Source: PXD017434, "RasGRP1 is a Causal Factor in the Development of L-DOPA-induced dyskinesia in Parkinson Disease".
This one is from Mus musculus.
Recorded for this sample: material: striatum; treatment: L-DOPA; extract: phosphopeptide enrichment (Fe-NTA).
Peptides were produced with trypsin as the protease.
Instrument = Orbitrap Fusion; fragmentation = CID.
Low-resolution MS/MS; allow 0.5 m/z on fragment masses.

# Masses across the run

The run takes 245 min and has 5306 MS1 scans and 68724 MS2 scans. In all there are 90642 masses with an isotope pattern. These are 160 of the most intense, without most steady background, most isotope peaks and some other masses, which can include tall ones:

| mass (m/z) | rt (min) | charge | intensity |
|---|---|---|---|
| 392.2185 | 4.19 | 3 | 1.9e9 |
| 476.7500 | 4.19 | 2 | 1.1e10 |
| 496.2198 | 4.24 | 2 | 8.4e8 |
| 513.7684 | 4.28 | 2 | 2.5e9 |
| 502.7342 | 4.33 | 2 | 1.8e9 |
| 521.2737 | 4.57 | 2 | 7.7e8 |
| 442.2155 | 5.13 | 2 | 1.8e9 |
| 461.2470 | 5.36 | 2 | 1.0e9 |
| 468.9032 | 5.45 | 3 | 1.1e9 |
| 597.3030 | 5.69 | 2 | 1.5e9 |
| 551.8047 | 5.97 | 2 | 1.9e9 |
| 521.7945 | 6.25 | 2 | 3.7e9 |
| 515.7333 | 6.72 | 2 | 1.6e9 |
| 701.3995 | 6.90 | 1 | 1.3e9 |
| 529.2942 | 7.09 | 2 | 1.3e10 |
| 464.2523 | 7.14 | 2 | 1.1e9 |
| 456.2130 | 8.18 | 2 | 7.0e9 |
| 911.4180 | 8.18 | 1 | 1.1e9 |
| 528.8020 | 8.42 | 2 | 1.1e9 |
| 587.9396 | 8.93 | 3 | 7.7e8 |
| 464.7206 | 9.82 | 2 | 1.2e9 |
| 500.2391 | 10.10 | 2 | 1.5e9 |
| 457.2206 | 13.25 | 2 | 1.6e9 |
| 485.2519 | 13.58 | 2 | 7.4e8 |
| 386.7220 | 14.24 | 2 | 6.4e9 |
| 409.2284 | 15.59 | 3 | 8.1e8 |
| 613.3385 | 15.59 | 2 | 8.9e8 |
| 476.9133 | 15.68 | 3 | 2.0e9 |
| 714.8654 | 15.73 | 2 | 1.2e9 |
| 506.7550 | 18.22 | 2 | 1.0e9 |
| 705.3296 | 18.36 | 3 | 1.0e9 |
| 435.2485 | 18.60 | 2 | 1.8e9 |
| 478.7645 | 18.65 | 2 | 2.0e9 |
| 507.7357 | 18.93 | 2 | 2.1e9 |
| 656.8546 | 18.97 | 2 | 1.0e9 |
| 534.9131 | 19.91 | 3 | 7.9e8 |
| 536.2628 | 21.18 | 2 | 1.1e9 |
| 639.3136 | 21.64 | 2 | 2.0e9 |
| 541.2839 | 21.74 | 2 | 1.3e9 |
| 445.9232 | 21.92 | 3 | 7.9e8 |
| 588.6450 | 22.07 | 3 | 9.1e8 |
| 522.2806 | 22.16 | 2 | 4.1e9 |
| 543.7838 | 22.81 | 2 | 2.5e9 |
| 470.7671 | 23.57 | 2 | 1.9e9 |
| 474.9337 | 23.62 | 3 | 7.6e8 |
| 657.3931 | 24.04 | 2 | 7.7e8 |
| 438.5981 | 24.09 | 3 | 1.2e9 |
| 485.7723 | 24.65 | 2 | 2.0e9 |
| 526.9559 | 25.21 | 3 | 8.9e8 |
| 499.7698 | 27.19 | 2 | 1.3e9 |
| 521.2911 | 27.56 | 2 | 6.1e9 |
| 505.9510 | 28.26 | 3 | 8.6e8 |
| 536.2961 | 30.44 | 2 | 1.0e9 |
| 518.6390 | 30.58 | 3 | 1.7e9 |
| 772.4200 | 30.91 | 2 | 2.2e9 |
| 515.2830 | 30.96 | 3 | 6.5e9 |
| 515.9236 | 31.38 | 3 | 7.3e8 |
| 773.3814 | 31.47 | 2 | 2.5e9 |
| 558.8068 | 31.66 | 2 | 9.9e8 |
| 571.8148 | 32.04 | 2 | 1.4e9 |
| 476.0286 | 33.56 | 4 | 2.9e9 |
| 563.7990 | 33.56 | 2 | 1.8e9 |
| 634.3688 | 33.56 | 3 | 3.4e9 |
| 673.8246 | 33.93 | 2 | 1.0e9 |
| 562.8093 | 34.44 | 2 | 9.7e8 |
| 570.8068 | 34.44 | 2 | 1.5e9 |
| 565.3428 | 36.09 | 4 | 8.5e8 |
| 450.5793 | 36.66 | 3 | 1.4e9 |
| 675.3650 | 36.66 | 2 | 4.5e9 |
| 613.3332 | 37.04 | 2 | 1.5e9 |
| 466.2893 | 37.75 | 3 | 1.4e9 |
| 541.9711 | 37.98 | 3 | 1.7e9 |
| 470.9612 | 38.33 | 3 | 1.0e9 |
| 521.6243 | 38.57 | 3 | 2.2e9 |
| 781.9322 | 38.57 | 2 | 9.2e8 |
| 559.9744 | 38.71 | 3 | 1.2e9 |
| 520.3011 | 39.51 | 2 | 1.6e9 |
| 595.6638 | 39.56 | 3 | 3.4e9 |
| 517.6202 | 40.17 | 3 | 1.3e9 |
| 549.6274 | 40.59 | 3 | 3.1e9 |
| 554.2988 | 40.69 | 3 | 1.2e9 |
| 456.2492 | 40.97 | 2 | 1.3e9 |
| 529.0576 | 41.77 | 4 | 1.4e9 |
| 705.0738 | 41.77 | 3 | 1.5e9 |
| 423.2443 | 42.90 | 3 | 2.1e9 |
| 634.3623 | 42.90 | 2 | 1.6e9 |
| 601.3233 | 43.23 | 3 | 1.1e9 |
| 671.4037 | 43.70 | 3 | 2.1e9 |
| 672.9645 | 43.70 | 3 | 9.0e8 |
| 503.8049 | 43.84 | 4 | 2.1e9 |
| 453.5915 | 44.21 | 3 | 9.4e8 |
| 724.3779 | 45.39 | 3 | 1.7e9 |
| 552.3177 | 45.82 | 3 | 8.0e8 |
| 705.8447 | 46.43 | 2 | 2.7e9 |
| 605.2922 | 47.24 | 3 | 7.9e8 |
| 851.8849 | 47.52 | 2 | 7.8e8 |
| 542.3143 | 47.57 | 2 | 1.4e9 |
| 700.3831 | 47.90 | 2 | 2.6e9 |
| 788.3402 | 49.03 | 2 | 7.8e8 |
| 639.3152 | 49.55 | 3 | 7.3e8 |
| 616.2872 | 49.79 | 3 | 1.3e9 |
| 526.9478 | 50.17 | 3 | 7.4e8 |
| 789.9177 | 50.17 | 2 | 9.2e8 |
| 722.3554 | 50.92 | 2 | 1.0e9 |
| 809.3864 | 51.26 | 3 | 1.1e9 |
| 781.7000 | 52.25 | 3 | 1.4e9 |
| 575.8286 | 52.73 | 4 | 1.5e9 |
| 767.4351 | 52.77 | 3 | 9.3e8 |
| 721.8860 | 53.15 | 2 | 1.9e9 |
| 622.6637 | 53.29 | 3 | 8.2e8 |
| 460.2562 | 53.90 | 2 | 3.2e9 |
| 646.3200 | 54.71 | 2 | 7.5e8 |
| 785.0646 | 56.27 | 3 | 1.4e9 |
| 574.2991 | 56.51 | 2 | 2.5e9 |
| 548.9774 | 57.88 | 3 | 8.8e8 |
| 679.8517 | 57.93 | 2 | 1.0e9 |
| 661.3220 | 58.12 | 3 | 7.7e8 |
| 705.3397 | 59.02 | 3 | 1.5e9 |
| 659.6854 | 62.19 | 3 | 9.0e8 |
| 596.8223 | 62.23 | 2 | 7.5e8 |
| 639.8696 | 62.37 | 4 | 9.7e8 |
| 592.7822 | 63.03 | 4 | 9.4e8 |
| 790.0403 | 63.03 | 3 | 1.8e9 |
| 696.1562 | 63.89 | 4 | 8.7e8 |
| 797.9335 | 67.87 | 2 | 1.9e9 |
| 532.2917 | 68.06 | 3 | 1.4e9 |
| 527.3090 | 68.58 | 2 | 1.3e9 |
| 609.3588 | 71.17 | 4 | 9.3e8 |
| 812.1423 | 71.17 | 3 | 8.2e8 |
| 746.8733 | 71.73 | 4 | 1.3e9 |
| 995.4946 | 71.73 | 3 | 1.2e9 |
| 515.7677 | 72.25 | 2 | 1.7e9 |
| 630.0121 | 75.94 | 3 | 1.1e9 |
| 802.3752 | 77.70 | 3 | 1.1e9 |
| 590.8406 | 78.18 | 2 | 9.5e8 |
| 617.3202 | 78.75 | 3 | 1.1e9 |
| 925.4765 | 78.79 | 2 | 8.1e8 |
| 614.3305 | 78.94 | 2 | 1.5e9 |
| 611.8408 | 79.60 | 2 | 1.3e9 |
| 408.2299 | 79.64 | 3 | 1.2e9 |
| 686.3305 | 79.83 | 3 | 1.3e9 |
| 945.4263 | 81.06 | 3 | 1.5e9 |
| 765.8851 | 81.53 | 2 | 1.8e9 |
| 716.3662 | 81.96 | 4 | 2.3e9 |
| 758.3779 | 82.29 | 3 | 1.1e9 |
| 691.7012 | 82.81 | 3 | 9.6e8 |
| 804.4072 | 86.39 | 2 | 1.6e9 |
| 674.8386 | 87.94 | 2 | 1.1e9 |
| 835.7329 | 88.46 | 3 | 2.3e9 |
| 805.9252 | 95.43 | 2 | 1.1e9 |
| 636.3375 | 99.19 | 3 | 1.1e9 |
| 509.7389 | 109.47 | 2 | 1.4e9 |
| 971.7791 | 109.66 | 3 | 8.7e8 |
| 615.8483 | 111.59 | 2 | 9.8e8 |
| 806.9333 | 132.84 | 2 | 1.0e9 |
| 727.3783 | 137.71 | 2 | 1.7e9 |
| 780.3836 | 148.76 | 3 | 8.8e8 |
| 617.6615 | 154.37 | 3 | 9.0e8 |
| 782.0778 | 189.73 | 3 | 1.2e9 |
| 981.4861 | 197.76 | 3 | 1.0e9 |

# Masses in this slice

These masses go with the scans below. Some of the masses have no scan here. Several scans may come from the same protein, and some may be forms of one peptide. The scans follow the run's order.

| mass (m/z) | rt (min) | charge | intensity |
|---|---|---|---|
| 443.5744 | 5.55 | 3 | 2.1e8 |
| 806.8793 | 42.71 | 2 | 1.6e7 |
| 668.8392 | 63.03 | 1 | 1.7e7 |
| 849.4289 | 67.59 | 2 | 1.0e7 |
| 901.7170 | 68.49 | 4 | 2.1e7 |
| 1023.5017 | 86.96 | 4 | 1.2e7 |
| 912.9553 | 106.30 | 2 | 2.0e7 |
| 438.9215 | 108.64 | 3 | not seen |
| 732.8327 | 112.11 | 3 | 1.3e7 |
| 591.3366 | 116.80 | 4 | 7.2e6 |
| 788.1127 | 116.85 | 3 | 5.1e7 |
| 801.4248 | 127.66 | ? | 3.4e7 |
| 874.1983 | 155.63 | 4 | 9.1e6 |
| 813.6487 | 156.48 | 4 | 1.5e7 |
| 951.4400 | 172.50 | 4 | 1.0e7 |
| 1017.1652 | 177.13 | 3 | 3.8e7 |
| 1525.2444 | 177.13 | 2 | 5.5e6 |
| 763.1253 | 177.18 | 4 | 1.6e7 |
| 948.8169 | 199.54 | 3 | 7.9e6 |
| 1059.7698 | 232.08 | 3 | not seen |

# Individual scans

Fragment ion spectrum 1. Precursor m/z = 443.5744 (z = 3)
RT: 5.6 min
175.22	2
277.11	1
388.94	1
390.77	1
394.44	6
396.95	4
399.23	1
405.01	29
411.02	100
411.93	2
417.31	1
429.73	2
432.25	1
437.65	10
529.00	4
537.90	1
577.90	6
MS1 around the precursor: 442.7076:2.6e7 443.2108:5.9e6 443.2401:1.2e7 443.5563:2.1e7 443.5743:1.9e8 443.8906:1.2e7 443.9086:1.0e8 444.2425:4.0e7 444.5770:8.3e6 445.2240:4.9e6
Sequences that fit:
#1 [Acetyl]-SPRPALLS[Phospho]LPR (prob. 0.80)
#2 [Acetyl]-S[Phospho]PRPALLSLPR (prob. 0.10)
From: Fms-related tyrosine kinase 3 ligand (Gm45713, A0A1B0GS68)
Interpreted peaks for the first candidate: 411.02 -> parent-H3PO4 3+, 437.65 -> parent-H2O 3+, 529.00 -> b10-H3PO4 2+, 577.90 -> b10 2+

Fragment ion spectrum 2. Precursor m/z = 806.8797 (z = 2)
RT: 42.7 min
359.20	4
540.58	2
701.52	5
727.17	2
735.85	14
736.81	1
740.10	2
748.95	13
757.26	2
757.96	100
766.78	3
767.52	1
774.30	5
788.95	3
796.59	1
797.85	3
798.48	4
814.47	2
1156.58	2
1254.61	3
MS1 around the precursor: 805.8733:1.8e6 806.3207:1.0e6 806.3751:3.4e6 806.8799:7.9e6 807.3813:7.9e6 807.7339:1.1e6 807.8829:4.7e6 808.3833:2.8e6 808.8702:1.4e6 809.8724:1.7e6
Sequences that fit:
#1 [TMT6plex]-EPS[Phospho]TTSGGGQLNR (prob. 0.30)
#2 [TMT6plex]-EPSTTS[Phospho]GGGQLNR (prob. 0.25)
#3 [TMT6plex]-EPST[Phospho]TSGGGQLNR (prob. 0.20)
#4 [TMT6plex]-EPSTT[Phospho]SGGGQLNR (prob. 0.15)
From: RAB11-binding protein RELCH (Relch, Q148V7)
Interpreted peaks for the first candidate: 359.20 -> b1, 701.52 -> y7, 757.96 -> parent-H3PO4 2+, 797.85 -> parent-H2O 2+, 814.47 -> b6-H3PO4, 1156.58 -> y12-H3PO4, 1254.61 -> y12

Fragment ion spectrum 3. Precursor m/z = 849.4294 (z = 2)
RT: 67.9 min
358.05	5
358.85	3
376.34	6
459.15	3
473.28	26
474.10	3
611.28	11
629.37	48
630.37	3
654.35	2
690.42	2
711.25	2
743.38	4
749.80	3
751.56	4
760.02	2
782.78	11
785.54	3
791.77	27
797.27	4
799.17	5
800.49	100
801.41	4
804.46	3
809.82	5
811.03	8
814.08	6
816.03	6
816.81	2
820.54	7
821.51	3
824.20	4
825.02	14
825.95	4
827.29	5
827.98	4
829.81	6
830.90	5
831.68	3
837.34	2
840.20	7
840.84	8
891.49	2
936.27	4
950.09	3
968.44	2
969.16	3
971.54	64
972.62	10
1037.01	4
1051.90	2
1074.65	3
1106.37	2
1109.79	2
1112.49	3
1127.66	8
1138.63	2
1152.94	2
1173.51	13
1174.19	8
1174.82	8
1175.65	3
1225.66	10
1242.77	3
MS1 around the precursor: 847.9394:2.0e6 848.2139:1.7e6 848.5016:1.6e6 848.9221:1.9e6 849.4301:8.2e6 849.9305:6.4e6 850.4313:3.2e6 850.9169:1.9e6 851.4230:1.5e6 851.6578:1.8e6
Sequences that fit: no peptide assigned

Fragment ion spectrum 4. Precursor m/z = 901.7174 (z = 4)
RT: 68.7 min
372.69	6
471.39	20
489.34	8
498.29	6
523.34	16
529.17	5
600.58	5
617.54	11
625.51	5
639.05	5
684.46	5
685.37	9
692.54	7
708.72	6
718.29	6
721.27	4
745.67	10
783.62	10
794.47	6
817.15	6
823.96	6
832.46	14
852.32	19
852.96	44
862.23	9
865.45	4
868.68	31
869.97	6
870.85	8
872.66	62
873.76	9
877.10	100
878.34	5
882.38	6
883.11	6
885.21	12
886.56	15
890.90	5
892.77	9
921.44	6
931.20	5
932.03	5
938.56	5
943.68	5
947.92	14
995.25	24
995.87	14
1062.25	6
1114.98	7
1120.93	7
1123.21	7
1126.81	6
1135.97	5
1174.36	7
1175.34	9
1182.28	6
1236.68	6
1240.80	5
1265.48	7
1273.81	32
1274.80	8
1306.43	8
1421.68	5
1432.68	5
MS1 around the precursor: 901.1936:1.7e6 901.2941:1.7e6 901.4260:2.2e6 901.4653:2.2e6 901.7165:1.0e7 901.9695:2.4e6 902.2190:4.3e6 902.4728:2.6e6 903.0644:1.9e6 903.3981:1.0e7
Sequences that fit:
#1 [TMT6plex]-SHS[Phospho]PTHTPTPETK[TMT6plex]PPTEDELHQQIK[TMT6plex] picked at isotope +1 (prob. 0.70)
#2 [TMT6plex]-S[Phospho]HSPTHTPTPETK[TMT6plex]PPTEDELHQQIK[TMT6plex] picked at isotope +1 (prob. 0.15)
#3 [TMT6plex]-SHSPTHT[Phospho]PTPETK[TMT6plex]PPTEDELHQQIK[TMT6plex] picked at isotope +1 (prob. 0.10)
From: Regulator of G protein signaling 7 (Rgs7, Q80XD3)
Interpreted peaks for the first candidate: 471.39 -> y2-H2O, 489.34 -> y2, 523.34 -> b3-H3PO4, 600.58 -> y3-NH3, 617.54 -> y3, 685.37 -> y9 2+, 692.54 -> b11-H3PO4 2+, 718.29 -> b4, 745.67 -> y4, 832.46 -> y12 2+, 877.10 -> parent-H3PO4 4+, 938.56 -> b6-H2O, 995.25 -> y22 3+, 995.87 -> y6, 1273.81 -> y18 2+

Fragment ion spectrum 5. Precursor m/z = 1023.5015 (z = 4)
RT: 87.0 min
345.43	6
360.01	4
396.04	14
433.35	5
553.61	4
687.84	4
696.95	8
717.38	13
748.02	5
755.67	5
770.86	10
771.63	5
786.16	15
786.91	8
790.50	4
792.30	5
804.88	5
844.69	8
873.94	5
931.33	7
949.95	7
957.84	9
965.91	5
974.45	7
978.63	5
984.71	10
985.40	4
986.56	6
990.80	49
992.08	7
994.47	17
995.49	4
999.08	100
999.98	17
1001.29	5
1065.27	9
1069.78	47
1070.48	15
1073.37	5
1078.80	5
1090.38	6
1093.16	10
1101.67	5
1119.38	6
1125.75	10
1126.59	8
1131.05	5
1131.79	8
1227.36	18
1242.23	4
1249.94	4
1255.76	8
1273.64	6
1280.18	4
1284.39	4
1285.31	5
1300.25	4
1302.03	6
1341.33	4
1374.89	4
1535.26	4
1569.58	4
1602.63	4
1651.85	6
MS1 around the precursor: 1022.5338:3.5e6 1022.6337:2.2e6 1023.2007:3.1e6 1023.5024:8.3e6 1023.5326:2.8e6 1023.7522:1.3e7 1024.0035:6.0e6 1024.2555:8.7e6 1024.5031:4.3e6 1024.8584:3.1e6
Sequences that fit: unknown

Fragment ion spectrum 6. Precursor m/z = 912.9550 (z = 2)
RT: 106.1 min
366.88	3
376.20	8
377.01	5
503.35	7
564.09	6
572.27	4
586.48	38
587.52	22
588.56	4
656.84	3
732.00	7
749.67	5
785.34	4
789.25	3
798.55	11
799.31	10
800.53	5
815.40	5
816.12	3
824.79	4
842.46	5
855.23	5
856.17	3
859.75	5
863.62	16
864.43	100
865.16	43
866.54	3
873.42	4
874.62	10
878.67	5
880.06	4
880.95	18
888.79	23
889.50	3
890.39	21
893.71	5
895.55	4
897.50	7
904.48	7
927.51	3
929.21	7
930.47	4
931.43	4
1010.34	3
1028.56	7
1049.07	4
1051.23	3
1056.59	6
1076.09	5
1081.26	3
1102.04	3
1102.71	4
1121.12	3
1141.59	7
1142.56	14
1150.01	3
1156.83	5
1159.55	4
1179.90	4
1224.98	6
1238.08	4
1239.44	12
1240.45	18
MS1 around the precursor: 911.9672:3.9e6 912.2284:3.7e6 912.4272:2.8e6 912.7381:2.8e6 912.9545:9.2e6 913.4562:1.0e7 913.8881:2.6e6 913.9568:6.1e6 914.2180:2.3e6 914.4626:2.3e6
Sequences that fit:
#1 [TMT6plex]-SADS[Phospho]VEEPDPLK[TMT6plex] (prob. 0.95)
From: Junctional cadherin 5-associated protein (Jcad, Q5DTX6)
Interpreted peaks: 503.35 -> b3, 572.27 -> b4-H3PO4, 586.48 -> y3, 798.55 -> y5, 864.43 -> parent-H3PO4 2+, 927.51 -> y6, 1056.59 -> y7, 1141.59 -> b9-H3PO4, 1239.44 -> b9

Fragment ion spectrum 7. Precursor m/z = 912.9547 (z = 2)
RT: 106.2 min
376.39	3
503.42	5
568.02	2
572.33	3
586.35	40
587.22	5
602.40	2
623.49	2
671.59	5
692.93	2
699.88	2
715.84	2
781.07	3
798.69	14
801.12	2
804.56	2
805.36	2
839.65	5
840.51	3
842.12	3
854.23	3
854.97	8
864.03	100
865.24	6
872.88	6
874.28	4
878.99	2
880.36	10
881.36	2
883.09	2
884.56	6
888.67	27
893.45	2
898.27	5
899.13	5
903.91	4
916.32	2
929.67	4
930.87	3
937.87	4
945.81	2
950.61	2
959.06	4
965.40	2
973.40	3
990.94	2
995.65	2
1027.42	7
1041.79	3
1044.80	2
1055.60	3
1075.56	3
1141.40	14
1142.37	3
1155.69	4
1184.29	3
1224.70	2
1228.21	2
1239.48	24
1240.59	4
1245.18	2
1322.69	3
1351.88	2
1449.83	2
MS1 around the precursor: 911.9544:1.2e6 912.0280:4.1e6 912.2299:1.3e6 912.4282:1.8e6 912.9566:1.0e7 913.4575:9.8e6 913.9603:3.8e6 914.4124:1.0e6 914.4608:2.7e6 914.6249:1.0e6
Same precursor as scan 6 and at about the same time. Recurring here: that scan's b3, b9, y3 and y5.
Sequences that fit:
#1 [TMT6plex]-SADS[Phospho]VEEPDPLK[TMT6plex] (prob. 0.99)
From: Junctional cadherin 5-associated protein (Jcad, Q5DTX6)
Interpreted peaks: 376.39 -> y1, 503.42 -> b3, 572.33 -> b4-H3PO4, 586.35 -> y3, 587.22 -> y3 13C, 798.69 -> y5, 864.03 -> parent-H3PO4 2+, 880.36 -> b6-H2O, 881.36 -> b6-H2O 13C, 898.27 -> b6, 903.91 -> parent-H2O 2+, 1027.42 -> b7, 1141.40 -> b9-H3PO4, 1142.37 -> b9-H3PO4 13C, 1155.69 -> y8, 1224.70 -> y9-H3PO4, 1239.48 -> b9, 1240.59 -> b9 13C, 1322.69 -> y9, 1449.83 -> b11

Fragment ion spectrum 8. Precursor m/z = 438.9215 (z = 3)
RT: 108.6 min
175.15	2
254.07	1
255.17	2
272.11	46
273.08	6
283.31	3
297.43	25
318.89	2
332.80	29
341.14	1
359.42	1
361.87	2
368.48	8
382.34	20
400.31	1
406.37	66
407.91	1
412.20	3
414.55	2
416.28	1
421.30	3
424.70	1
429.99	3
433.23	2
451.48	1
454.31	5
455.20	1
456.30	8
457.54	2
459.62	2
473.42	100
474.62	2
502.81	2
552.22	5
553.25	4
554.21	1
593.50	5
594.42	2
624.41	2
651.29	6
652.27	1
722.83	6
Sequences that fit:
#1 [TMT6plex]-LLHAVLS[Phospho]PR (prob. 0.99)
From: Regulator of G protein signaling 7 (Rgs7, Q80XD3)
Interpreted peaks: 272.11 -> y2, 297.43 -> b3 2+, 332.80 -> b4 2+, 382.34 -> b5 2+, 406.37 -> parent-H3PO4 3+, 454.31 -> y4-H3PO4, 455.20 -> y4-H3PO4 13C, 456.30 -> b2, 473.42 -> b7-H3PO4 2+, 552.22 -> y4, 593.50 -> b3, 594.42 -> b3 13C, 651.29 -> y5, 652.27 -> y5 13C

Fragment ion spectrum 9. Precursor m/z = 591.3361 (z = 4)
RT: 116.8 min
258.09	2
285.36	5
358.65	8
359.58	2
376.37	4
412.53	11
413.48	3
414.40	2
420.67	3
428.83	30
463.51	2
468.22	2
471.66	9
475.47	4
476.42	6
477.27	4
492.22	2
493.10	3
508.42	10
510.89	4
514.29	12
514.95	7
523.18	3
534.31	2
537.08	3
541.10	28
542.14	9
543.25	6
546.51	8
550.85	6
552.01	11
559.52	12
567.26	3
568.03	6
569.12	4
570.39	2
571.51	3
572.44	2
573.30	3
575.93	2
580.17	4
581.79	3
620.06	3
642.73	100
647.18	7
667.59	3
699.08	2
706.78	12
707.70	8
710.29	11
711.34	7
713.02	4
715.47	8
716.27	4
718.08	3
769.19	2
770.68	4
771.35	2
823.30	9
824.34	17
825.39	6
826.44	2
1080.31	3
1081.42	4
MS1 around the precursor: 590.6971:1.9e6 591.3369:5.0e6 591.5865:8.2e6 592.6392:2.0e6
Sequences that fit:
#1 [TMT6plex]-SS[Phospho]PEIQEPIK[TMT6plex]PLEK[TMT6plex] (prob. 0.80)
#2 [TMT6plex]-S[Phospho]SPEIQEPIK[TMT6plex]PLEK[TMT6plex] (prob. 0.15)
From: RAB11-binding protein RELCH (Relch, Q148V7)
Interpreted peaks for the first candidate: 376.37 -> y1, 412.53 -> b5 2+, 471.66 -> y8 3+, 514.29 -> y9 3+, 541.10 -> b7 2+, 552.01 -> y10 3+, 706.78 -> y8 2+, 710.29 -> b4, 715.47 -> y4, 770.68 -> y9 2+, 823.30 -> b5, 824.34 -> b10 2+ or b11-H3PO4 2+

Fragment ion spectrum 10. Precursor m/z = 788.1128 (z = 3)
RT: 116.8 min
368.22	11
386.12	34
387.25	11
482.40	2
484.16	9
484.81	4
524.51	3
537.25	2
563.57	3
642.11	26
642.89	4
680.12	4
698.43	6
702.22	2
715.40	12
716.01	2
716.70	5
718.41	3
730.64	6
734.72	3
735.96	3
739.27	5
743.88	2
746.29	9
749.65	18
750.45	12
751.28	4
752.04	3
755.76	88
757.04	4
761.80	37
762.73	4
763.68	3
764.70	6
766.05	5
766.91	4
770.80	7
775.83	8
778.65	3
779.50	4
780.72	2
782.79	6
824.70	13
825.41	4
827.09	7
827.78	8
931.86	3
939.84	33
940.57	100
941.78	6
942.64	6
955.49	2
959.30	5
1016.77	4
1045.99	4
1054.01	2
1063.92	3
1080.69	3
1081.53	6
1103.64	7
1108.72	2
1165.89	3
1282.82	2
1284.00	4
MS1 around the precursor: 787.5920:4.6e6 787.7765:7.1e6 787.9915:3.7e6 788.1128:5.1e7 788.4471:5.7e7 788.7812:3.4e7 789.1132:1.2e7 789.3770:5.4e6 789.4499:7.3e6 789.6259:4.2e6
Sequences that fit:
#1 [TMT6plex]-SS[Phospho]PEIQEPIK[TMT6plex]PLEK[TMT6plex] (prob. 0.75)
#2 [TMT6plex]-S[Phospho]SPEIQEPIK[TMT6plex]PLEK[TMT6plex] (prob. 0.15)
From: RAB11-binding protein RELCH (Relch, Q148V7)
Interpreted peaks for the first candidate: 386.12 -> b2-H3PO4, 387.25 -> b2-H3PO4 13C, 484.16 -> b2, 642.11 -> y7 2+, 715.40 -> y4, 755.76 -> parent-H3PO4 3+, 824.70 -> b10 2+, 827.09 -> y10 2+, 939.84 -> y12 2+, 1282.82 -> y7

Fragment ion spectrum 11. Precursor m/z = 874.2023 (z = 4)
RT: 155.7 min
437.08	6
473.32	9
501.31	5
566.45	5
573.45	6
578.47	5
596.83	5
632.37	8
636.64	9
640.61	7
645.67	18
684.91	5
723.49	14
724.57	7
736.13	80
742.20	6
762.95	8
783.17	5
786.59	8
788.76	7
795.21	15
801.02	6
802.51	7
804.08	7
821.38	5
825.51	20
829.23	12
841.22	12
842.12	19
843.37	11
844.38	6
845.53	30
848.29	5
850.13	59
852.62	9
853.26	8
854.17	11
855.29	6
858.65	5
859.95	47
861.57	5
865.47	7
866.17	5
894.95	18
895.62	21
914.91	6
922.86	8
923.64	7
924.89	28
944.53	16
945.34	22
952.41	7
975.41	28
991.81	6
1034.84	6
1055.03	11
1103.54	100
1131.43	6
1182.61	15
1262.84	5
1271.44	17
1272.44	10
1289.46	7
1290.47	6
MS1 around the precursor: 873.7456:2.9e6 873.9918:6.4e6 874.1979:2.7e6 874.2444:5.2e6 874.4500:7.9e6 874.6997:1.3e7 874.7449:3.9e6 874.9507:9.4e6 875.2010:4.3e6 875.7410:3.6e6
Sequences that fit:
#1 [TMT6plex]-GDVMS[Phospho]TAC[Carbamidomethyl]GTPGYVAPEVLAQK[TMT6plex]PYSK[TMT6plex] (prob. 0.65)
#2 [TMT6plex]-GDVMST[Phospho]AC[Carbamidomethyl]GTPGYVAPEVLAQK[TMT6plex]PYSK[TMT6plex] (prob. 0.25)
From: Isoform 2 of Calcium/calmodulin-dependent protein kinase type 1D (Camk1d, Q8BW96-2) (or a close relative)
Interpreted peaks for the first candidate: 473.32 -> a3, 501.31 -> b3, 632.37 -> b4, 723.49 -> y4, 724.57 -> y4 13C, 736.13 -> y16 3+, 802.51 -> b6-H3PO4, 842.12 -> y19 3+, 850.13 -> parent-H3PO4 4+, 894.95 -> y12 2+, 944.53 -> y13 2+, 1055.03 -> y15 2+, 1103.54 -> y16 2+, 1131.43 -> b8, 1182.61 -> y18 2+, 1271.44 -> b10-H2O, 1272.44 -> b10-H2O 13C, 1289.46 -> b10, 1290.47 -> b10 13C

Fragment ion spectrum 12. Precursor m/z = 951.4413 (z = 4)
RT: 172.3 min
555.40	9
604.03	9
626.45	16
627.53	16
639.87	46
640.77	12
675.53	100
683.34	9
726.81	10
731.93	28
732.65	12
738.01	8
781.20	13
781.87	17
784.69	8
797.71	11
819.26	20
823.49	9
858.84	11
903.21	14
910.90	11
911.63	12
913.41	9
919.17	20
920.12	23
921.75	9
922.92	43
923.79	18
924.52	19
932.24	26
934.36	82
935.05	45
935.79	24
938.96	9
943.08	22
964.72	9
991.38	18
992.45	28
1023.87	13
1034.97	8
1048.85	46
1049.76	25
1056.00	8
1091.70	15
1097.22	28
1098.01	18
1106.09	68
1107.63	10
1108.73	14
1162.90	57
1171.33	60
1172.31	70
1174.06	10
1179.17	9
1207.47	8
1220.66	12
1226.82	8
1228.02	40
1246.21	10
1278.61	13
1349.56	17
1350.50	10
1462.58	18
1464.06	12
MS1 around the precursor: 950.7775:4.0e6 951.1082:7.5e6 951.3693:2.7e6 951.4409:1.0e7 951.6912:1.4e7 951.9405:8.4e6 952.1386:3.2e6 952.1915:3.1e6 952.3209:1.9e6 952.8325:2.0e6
Sequences that fit:
#1 [TMT6plex]-GAES[Phospho]AES[Phospho]ADAAIMNNDPNFTETIDESK[TMT6plex]K[TMT6plex] (prob. 0.90)
From: Contactin-associated protein-like 2 (Cntnap2, Q9CPW0)
Interpreted peaks: 639.87 -> y7 2+ or b10 2+, 675.53 -> b11 2+, 911.63 -> b15 2+, 920.12 -> b16-H3PO4 2+, 934.36 -> y12 2+, 1048.85 -> y14 2+, 1171.33 -> y16 2+, 1207.47 -> b9, 1228.02 -> y17 2+, 1278.61 -> y7 or b10, 1349.56 -> b11, 1350.50 -> b11 13C, 1462.58 -> b12

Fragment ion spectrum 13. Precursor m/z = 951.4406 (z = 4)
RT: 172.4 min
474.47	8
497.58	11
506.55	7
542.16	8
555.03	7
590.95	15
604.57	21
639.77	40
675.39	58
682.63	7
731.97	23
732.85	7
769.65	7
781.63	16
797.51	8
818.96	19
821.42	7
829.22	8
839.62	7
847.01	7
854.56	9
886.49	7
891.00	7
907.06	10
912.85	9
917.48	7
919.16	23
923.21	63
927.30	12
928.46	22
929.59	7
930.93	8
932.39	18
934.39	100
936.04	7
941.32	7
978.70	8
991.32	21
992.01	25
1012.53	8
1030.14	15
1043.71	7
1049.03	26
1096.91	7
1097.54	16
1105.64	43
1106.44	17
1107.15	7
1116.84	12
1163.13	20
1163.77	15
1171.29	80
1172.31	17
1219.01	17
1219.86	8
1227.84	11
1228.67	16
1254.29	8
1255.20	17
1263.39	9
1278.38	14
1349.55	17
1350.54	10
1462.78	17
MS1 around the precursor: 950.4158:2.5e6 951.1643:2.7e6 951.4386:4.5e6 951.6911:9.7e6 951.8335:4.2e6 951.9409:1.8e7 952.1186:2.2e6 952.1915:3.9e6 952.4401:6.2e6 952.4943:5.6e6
The same precursor as scan 12 and at about the same time. Recurring here: that scan's b11, b11 2+, y12 2+, y14 2+, y16 2+ and y17 2+.
Sequences that fit:
#1 [TMT6plex]-GAES[Phospho]AES[Phospho]ADAAIMNNDPNFTETIDESK[TMT6plex]K[TMT6plex] (prob. 0.90)
From: Contactin-associated protein-like 2 (Cntnap2, Q9CPW0)
Interpreted peaks: 639.77 -> b10 2+ or y7 2+, 675.39 -> b11 2+, 818.96 -> y17 3+, 854.56 -> b14 2+ or b6, 923.21 -> b7-H3PO4, 927.30 -> parent-H3PO4 4+, 928.46 -> y21 3+, 934.39 -> y12 2+, 1049.03 -> y14 2+, 1105.64 -> y15 2+, 1171.29 -> y16 2+, 1227.84 -> y17 2+, 1254.29 -> b21-H2O 2+ or y18-H2O 2+, 1263.39 -> y18 2+ or b21 2+, 1278.38 -> b10, 1349.55 -> b11, 1350.54 -> b11 13C

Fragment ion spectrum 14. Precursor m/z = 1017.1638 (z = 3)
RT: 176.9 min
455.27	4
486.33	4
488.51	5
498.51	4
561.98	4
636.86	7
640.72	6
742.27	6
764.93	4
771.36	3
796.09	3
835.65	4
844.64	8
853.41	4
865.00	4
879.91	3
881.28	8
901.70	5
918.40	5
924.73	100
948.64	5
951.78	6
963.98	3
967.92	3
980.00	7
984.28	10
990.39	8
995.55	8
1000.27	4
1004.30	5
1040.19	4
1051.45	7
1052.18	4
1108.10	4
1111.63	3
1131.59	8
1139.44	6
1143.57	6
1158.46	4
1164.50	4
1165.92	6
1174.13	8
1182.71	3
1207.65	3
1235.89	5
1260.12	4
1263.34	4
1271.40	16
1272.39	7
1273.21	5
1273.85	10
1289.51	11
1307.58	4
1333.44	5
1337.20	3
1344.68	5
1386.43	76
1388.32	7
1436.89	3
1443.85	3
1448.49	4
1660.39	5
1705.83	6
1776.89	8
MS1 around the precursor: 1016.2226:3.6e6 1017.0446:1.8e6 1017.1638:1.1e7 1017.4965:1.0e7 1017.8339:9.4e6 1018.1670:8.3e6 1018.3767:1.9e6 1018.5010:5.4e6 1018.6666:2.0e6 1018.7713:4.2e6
Sequences that fit:
#1 [TMT6plex]-GDVMS[Phospho]TAC[Carbamidomethyl]GTPGYVAPEVLAQK[TMT6plex]PY (prob. 0.65)
#2 [TMT6plex]-GDVMST[Phospho]AC[Carbamidomethyl]GTPGYVAPEVLAQK[TMT6plex]PY (prob. 0.35)
From: Isoform 2 of Calcium/calmodulin-dependent protein kinase type 1D (Camk1d, Q8BW96-2) (or a close relative)
Interpreted peaks for the first candidate: 835.65 -> y5, 881.28 -> y14 2+, 948.64 -> y6, 984.28 -> parent-H3PO4 3+, 1040.19 -> y17 2+, 1108.10 -> b19 2+, 1131.59 -> b8, 1207.65 -> b21 2+, 1273.85 -> y9, 1289.51 -> b10, 1333.44 -> y23-H3PO4 2+, 1337.20 -> b22-H3PO4 2+, 1386.43 -> b22 2+, 1705.83 -> b14, 1776.89 -> b15

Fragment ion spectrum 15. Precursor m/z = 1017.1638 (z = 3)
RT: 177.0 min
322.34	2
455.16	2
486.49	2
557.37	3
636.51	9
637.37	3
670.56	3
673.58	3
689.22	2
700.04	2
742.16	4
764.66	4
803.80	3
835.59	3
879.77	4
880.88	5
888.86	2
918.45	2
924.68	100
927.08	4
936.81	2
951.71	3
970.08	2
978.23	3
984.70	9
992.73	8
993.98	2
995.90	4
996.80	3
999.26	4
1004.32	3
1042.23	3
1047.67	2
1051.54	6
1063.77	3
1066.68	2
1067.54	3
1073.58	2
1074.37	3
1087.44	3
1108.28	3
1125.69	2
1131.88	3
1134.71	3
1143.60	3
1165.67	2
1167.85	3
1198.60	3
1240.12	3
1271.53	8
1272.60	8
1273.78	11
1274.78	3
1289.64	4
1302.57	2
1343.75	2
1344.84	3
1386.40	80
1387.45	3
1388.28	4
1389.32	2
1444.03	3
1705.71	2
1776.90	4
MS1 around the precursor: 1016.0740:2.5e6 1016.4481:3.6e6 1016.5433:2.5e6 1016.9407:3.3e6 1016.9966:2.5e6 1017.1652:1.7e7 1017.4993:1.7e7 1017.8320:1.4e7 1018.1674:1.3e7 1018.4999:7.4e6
Sequences that fit:
#1 [TMT6plex]-GDVMSTAC[Carbamidomethyl]GTPGY[Phospho]VAPEVLAQK[TMT6plex]PY (prob. 0.35)
#2 [TMT6plex]-GDVMS[Phospho]TAC[Carbamidomethyl]GTPGYVAPEVLAQK[TMT6plex]PY (prob. 0.25)
#3 [TMT6plex]-GDVMSTAC[Carbamidomethyl]GT[Phospho]PGYVAPEVLAQK[TMT6plex]PY (prob. 0.20)
#4 [TMT6plex]-GDVMST[Phospho]AC[Carbamidomethyl]GTPGYVAPEVLAQK[TMT6plex]PY (prob. 0.15)
From: Isoform 2 of Calcium/calmodulin-dependent protein kinase type 1D (Camk1d, Q8BW96-2) (or a close relative)
Interpreted peaks for the first candidate: 636.51 -> y3, 637.37 -> y3 13C, 764.66 -> y4, 835.59 -> y5, 924.68 -> b22 3+, 992.73 -> b17-H2O 2+, 1047.67 -> y7, 1143.60 -> b20 2+, 1273.78 -> y9, 1274.78 -> y9 13C, 1344.84 -> y10, 1386.40 -> b22 2+, 1444.03 -> y11, 1705.71 -> b14, 1776.90 -> b15

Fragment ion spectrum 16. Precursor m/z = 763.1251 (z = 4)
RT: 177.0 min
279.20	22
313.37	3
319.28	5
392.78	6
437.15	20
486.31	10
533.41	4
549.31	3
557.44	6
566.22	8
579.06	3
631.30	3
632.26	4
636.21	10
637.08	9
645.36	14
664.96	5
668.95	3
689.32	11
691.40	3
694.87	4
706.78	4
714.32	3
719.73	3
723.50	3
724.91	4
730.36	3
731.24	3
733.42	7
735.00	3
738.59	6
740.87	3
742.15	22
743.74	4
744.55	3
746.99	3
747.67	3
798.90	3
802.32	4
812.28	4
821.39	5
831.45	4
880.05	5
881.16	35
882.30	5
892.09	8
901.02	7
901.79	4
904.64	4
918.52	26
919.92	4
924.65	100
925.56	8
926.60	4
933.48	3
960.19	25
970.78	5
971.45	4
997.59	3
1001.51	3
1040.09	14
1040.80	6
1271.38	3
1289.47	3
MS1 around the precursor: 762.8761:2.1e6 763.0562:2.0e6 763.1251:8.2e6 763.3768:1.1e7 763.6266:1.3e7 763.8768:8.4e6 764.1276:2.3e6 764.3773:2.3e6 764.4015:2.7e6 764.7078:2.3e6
Sequences that fit:
#1 [TMT6plex]-GDVMS[Phospho]TAC[Carbamidomethyl]GTPGYVAPEVLAQK[TMT6plex]PY (prob. 0.70)
#2 [TMT6plex]-GDVMST[Phospho]AC[Carbamidomethyl]GTPGYVAPEVLAQK[TMT6plex]PY (prob. 0.20)
From: Isoform 2 of Calcium/calmodulin-dependent protein kinase type 1D (Camk1d, Q8BW96-2) (or a close relative)
Interpreted peaks for the first candidate: 279.20 -> y2, 437.15 -> b7-H3PO4 2+, 486.31 -> b7 2+, 632.26 -> b4, 636.21 -> y3, 802.32 -> b6-H3PO4, 881.16 -> y14 2+, 960.19 -> y16 2+, 971.45 -> b7, 1040.09 -> y17 2+, 1289.47 -> b10

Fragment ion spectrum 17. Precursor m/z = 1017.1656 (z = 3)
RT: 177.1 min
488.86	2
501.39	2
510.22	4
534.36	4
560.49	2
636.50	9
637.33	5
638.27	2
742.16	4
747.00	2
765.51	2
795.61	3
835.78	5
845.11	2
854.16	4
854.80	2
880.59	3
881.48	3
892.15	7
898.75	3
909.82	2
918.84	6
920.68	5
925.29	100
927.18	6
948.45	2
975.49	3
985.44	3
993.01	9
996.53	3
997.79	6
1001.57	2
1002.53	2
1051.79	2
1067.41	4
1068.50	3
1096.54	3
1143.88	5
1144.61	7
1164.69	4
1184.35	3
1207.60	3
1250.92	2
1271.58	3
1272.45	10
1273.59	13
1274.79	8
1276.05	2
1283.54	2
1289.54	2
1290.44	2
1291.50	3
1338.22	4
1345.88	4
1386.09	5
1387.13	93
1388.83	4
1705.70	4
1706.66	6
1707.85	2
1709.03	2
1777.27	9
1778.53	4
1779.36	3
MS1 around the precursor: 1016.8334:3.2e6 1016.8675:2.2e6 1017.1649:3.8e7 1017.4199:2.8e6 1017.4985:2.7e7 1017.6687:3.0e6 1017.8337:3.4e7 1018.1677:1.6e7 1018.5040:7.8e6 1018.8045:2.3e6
Sequences that fit:
#1 [TMT6plex]-GDVMSTAC[Carbamidomethyl]GT[Phospho]PGYVAPEVLAQK[TMT6plex]PY (prob. 0.35)
#2 [TMT6plex]-GDVMS[Phospho]TAC[Carbamidomethyl]GTPGYVAPEVLAQK[TMT6plex]PY (prob. 0.30)
#3 [TMT6plex]-GDVMST[Phospho]AC[Carbamidomethyl]GTPGYVAPEVLAQK[TMT6plex]PY (prob. 0.15)
#4 [TMT6plex]-GDVMSTAC[Carbamidomethyl]GTPGY[Phospho]VAPEVLAQK[TMT6plex]PY (prob. 0.10)
From: Isoform 2 of Calcium/calmodulin-dependent protein kinase type 1D (Camk1d, Q8BW96-2) (or a close relative)
Interpreted peaks for the first candidate: 501.39 -> b3, 636.50 -> y3, 948.45 -> y6, 993.01 -> b17-H2O 2+, 1207.60 -> b21 2+, 1271.58 -> b10-H2O, 1272.45 -> b10-NH3, 1273.59 -> y9, 1289.54 -> b10, 1705.70 -> b14

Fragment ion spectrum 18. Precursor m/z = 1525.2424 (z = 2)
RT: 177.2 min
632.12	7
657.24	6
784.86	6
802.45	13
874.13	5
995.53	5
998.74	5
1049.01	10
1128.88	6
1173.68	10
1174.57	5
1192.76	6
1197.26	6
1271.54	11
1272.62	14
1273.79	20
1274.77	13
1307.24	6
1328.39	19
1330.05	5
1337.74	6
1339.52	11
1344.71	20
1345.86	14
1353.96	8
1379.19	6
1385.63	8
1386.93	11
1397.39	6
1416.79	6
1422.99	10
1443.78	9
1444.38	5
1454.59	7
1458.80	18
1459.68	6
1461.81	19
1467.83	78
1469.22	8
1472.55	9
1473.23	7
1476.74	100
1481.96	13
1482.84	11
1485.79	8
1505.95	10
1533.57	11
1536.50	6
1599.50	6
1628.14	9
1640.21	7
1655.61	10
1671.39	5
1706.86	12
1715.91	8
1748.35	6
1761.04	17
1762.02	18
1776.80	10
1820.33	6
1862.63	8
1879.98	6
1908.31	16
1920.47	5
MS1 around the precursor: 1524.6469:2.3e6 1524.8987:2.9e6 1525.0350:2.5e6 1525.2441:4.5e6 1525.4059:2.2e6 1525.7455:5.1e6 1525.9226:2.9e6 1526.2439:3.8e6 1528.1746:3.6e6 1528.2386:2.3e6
Sequences that fit:
#1 [TMT6plex]-GDVMS[Phospho]TAC[Carbamidomethyl]GTPGYVAPEVLAQK[TMT6plex]PY (prob. 0.35)
#2 [TMT6plex]-GDVMSTAC[Carbamidomethyl]GT[Phospho]PGYVAPEVLAQK[TMT6plex]PY (prob. 0.35)
#3 [TMT6plex]-GDVMST[Phospho]AC[Carbamidomethyl]GTPGYVAPEVLAQK[TMT6plex]PY (prob. 0.20)
From: Isoform 2 of Calcium/calmodulin-dependent protein kinase type 1D (Camk1d, Q8BW96-2) (or a close relative)
Interpreted peaks for the first candidate: 802.45 -> b6-H3PO4, 1271.54 -> b10-H2O, 1273.79 -> y9, 1274.77 -> y9 13C, 1344.71 -> y10, 1345.86 -> y10 13C, 1443.78 -> y11 or b12, 1476.74 -> parent-H3PO4 2+, 1761.04 -> y14, 1762.02 -> y14 13C, 1776.80 -> b15

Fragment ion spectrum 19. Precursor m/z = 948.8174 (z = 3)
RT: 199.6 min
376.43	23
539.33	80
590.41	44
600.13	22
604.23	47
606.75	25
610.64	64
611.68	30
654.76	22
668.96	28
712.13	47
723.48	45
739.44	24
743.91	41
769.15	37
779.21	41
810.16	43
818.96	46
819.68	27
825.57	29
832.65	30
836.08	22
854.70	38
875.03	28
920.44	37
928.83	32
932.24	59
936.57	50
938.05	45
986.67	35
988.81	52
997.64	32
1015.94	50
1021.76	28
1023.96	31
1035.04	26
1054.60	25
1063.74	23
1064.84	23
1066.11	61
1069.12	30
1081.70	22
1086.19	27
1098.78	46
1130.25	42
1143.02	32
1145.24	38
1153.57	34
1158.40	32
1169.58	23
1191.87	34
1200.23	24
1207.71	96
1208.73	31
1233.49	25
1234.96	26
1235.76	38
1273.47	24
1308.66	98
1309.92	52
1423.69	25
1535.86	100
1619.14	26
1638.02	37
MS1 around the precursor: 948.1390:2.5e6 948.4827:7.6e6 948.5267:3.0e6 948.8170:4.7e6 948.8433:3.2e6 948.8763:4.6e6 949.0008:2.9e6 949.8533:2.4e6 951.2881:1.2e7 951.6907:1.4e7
Sequences that fit: no confident match

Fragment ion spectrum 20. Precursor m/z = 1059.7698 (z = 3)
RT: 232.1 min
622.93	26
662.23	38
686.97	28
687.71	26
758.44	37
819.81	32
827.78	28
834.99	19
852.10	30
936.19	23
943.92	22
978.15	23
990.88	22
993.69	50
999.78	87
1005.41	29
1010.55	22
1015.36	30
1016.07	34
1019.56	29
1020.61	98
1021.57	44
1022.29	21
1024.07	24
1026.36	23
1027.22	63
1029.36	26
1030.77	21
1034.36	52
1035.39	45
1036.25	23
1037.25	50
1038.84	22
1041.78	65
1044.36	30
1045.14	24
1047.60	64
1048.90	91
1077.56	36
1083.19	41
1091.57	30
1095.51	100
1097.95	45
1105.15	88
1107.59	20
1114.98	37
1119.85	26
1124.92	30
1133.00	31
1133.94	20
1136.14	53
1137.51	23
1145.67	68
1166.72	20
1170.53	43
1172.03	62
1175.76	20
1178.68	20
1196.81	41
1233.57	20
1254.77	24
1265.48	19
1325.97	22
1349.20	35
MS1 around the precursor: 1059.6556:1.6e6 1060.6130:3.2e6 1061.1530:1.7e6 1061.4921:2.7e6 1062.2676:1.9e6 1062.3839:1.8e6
Sequences that fit: no reliable match

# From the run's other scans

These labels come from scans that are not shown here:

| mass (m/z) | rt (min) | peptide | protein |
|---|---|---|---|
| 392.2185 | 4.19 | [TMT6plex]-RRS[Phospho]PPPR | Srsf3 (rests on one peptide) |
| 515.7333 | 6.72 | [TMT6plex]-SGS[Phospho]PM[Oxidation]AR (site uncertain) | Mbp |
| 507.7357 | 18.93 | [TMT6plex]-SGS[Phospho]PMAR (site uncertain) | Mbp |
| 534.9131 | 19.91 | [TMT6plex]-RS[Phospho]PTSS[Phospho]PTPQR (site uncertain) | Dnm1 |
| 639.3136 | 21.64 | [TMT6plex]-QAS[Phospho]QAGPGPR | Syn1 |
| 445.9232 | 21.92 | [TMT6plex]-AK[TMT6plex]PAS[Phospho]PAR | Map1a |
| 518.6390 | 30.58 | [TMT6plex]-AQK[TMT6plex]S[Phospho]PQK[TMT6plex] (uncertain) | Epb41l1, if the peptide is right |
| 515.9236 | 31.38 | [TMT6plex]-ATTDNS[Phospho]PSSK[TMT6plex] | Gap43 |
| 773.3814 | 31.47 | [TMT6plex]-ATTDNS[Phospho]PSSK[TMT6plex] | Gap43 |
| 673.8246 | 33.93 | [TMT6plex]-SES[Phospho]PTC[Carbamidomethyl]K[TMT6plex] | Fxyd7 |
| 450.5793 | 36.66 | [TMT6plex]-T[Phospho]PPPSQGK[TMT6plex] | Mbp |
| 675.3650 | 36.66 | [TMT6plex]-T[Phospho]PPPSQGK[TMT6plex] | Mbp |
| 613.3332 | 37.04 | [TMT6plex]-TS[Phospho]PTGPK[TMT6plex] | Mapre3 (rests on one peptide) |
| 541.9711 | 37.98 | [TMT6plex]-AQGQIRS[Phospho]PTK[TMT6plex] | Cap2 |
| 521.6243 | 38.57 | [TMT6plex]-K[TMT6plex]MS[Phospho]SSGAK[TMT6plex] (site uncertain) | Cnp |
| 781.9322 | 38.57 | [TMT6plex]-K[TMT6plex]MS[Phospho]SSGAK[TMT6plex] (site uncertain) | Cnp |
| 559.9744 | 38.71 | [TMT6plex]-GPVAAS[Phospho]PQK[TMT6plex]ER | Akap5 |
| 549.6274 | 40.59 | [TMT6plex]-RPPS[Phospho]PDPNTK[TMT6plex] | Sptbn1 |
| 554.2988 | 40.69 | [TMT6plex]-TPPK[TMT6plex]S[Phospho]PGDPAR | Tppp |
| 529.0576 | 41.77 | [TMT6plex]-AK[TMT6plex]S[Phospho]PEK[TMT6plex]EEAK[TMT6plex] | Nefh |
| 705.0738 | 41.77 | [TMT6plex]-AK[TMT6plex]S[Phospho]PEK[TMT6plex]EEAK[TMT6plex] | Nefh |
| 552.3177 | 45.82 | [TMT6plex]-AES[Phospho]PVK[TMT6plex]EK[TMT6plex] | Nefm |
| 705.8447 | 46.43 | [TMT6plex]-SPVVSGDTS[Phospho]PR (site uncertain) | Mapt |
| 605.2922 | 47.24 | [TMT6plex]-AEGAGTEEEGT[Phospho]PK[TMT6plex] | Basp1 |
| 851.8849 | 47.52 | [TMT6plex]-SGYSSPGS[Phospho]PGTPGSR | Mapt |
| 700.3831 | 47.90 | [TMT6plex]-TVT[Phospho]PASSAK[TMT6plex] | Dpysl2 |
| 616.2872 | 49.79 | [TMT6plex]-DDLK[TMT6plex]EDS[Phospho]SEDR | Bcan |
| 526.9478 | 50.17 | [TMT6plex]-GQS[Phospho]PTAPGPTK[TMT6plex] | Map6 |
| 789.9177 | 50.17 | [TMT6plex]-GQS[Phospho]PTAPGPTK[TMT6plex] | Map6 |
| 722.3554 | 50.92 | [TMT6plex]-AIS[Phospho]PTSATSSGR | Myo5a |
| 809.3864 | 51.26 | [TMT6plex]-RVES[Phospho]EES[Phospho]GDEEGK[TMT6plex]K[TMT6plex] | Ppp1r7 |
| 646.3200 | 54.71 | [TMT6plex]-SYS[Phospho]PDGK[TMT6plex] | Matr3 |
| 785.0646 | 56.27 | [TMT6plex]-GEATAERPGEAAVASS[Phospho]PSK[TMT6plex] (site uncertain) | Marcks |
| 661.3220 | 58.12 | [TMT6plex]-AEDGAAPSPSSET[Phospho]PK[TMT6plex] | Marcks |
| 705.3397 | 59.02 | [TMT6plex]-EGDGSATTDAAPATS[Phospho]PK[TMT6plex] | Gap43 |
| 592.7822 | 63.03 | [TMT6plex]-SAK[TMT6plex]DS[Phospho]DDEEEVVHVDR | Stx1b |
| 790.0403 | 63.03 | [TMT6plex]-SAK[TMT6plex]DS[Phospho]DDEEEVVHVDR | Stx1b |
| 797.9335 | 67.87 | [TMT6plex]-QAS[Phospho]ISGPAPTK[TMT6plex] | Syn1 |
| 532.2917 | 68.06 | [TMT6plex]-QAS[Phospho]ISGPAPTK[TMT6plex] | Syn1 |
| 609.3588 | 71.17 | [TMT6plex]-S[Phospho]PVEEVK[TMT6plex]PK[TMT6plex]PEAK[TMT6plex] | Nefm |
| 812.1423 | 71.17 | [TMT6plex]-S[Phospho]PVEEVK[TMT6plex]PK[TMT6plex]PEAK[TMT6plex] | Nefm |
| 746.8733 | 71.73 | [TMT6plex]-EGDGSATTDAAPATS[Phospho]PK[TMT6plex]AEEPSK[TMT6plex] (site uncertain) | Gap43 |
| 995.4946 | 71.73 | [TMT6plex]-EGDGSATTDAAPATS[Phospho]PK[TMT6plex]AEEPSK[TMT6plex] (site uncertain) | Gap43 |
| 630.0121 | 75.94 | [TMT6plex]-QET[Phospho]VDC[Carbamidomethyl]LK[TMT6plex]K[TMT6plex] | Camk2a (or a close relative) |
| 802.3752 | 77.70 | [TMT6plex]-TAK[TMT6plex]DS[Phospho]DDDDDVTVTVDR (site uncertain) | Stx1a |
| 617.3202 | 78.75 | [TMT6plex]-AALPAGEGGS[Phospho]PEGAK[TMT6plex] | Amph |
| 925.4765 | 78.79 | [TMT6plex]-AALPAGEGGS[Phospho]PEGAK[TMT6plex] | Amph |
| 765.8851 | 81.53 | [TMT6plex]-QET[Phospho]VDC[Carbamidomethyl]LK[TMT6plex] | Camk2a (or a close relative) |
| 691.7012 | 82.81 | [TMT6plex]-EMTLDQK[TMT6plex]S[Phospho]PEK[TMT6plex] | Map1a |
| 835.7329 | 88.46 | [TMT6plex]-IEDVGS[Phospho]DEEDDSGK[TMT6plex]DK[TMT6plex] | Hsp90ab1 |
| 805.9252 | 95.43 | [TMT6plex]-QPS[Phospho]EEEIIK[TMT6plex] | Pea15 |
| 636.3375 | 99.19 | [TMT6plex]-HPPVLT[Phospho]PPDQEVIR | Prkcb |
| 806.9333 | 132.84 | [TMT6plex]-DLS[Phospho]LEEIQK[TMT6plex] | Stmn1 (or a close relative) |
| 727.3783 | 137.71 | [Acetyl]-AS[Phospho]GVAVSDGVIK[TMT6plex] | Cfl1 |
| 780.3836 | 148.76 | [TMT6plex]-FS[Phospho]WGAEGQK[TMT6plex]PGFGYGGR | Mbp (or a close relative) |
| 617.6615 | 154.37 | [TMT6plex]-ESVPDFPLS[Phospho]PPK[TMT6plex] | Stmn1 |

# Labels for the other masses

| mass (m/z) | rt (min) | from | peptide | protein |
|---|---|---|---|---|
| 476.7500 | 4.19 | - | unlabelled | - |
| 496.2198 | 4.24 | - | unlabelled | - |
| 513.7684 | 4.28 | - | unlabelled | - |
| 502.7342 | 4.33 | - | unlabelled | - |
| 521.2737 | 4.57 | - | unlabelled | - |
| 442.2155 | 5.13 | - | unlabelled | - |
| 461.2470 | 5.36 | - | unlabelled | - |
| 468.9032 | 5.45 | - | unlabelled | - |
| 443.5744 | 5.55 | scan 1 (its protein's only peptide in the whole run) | [Acetyl]-SPRPALLS[Phospho]LPR (site uncertain) | Fms-related tyrosine kinase 3 ligand (A0A1B0GS68) (rests on one peptide) |
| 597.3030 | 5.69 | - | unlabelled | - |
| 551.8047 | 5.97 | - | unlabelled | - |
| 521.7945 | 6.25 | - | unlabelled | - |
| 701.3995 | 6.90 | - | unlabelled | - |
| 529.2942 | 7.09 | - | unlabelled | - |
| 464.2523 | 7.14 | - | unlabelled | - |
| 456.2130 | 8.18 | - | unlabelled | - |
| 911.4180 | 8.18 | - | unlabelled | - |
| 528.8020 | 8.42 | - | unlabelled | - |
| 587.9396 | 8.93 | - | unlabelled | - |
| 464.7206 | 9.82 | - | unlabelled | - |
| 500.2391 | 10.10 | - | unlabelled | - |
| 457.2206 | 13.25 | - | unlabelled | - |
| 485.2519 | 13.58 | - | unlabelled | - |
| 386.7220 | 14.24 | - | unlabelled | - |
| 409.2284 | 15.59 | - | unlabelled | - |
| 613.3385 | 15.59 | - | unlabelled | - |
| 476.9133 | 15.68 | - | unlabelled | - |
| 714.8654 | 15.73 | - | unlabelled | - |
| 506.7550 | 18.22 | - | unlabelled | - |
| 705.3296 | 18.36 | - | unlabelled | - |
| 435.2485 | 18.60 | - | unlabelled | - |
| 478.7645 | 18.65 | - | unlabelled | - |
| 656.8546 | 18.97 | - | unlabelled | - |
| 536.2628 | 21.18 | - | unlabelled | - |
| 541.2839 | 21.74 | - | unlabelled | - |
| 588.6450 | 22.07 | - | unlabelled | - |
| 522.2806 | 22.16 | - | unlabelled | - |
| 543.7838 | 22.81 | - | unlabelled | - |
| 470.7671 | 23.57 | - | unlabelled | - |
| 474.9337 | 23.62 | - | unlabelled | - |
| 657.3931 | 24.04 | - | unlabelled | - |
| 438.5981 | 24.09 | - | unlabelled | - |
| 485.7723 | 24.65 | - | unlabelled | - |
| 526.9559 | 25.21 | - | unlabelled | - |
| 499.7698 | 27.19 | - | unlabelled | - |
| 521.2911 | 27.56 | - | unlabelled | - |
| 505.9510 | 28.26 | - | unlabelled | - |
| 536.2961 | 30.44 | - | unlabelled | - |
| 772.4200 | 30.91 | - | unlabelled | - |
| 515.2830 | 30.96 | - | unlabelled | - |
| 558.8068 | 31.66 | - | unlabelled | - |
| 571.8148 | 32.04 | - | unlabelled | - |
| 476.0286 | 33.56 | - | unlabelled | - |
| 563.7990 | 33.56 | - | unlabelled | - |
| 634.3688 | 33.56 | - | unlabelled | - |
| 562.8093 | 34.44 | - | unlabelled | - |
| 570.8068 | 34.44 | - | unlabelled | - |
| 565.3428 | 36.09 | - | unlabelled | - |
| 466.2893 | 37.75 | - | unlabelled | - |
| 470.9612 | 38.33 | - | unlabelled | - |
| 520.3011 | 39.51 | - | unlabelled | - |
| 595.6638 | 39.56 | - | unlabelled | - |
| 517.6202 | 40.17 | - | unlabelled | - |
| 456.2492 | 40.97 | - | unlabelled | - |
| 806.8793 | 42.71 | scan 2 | [TMT6plex]-EPS[Phospho]TTSGGGQLNR (site uncertain) | Relch |
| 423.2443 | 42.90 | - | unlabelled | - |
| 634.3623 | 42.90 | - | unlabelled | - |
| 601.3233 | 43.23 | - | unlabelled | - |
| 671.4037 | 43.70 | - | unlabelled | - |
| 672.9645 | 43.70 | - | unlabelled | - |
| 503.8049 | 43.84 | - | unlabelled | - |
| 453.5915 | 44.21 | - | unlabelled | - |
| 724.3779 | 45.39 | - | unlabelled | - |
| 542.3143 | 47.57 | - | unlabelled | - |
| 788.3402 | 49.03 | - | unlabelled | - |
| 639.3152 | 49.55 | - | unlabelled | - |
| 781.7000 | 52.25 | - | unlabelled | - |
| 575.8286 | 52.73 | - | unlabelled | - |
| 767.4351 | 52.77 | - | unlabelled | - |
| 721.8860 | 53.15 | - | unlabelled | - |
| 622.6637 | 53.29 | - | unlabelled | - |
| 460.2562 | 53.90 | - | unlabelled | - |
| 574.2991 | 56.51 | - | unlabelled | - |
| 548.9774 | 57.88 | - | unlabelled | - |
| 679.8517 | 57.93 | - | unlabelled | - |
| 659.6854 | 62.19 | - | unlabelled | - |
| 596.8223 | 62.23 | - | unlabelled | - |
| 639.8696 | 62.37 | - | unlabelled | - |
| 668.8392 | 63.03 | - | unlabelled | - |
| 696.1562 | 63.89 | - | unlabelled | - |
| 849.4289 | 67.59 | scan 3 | unlabelled | - |
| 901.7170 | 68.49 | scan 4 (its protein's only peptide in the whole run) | [TMT6plex]-SHS[Phospho]PTHTPTPETK[TMT6plex]PPTEDELHQQIK[TMT6plex] picked at isotope +1 (site uncertain) | Rgs7 (rests on one peptide) |
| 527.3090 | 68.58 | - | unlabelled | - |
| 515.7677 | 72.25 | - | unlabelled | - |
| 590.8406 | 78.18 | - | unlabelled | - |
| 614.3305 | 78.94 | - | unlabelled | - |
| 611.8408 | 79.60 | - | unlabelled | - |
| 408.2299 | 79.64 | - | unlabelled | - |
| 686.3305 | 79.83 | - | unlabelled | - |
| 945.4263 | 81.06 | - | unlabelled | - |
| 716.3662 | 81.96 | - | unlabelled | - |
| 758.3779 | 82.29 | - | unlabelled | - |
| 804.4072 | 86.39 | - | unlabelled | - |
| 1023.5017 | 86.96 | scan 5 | unlabelled | - |
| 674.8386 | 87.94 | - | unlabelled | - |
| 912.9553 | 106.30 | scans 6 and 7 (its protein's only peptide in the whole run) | [TMT6plex]-SADS[Phospho]VEEPDPLK[TMT6plex] | Jcad (rests on one peptide) |
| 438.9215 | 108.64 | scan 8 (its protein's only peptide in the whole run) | [TMT6plex]-LLHAVLS[Phospho]PR | Rgs7 (rests on one peptide) |
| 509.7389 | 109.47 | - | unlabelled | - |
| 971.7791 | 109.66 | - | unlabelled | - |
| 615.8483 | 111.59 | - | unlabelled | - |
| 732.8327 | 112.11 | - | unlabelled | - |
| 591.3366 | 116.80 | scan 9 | [TMT6plex]-SS[Phospho]PEIQEPIK[TMT6plex]PLEK[TMT6plex] (site uncertain) | Relch |
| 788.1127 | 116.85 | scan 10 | [TMT6plex]-SS[Phospho]PEIQEPIK[TMT6plex]PLEK[TMT6plex] (site uncertain) | Relch |
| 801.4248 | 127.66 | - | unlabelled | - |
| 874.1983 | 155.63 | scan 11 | [TMT6plex]-GDVMS[Phospho]TAC[Carbamidomethyl]GTPGYVAPEVLAQK[TMT6plex]PYSK[TMT6plex] (site uncertain) | Camk1d (or a close relative) |
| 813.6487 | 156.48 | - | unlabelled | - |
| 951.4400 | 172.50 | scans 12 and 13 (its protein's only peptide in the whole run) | [TMT6plex]-GAES[Phospho]AES[Phospho]ADAAIMNNDPNFTETIDESK[TMT6plex]K[TMT6plex] | Cntnap2 (rests on one peptide) |
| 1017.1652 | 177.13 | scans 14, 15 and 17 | [TMT6plex]-GDVMS[Phospho]TAC[Carbamidomethyl]GTPGYVAPEVLAQK[TMT6plex]PY (site uncertain) | Camk1d (or a close relative) |
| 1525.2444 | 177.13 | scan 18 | [TMT6plex]-GDVMS[Phospho]TAC[Carbamidomethyl]GTPGYVAPEVLAQK[TMT6plex]PY (site uncertain) | Camk1d (or a close relative) |
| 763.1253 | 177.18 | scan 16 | [TMT6plex]-GDVMS[Phospho]TAC[Carbamidomethyl]GTPGYVAPEVLAQK[TMT6plex]PY (site uncertain) | Camk1d (or a close relative) |
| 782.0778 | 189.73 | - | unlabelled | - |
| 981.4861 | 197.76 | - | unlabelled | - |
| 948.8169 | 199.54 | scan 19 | unlabelled | - |
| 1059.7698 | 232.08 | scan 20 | unlabelled | - |

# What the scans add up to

- Scans 2, 9 and 10: 2 peptides of RAB11-binding protein RELCH (Relch, Q148V7). These scans cover residues 165-177 and 243-256 of its 1216 residues.
- Scans 4 and 8: 2 peptides of Regulator of G protein signaling 7 (Rgs7, Q80XD3). These scans cover residues 239-263 and 459-467 of its 470 residues.
- Scans 11, 14, 15, 16, 17 and 18: 2 peptides of Isoform 2 of Calcium/calmodulin-dependent protein kinase type 1D (Camk1d, Q8BW96-2). These scans cover residues 175-200 of its 362 residues. Each could also come from a close relative.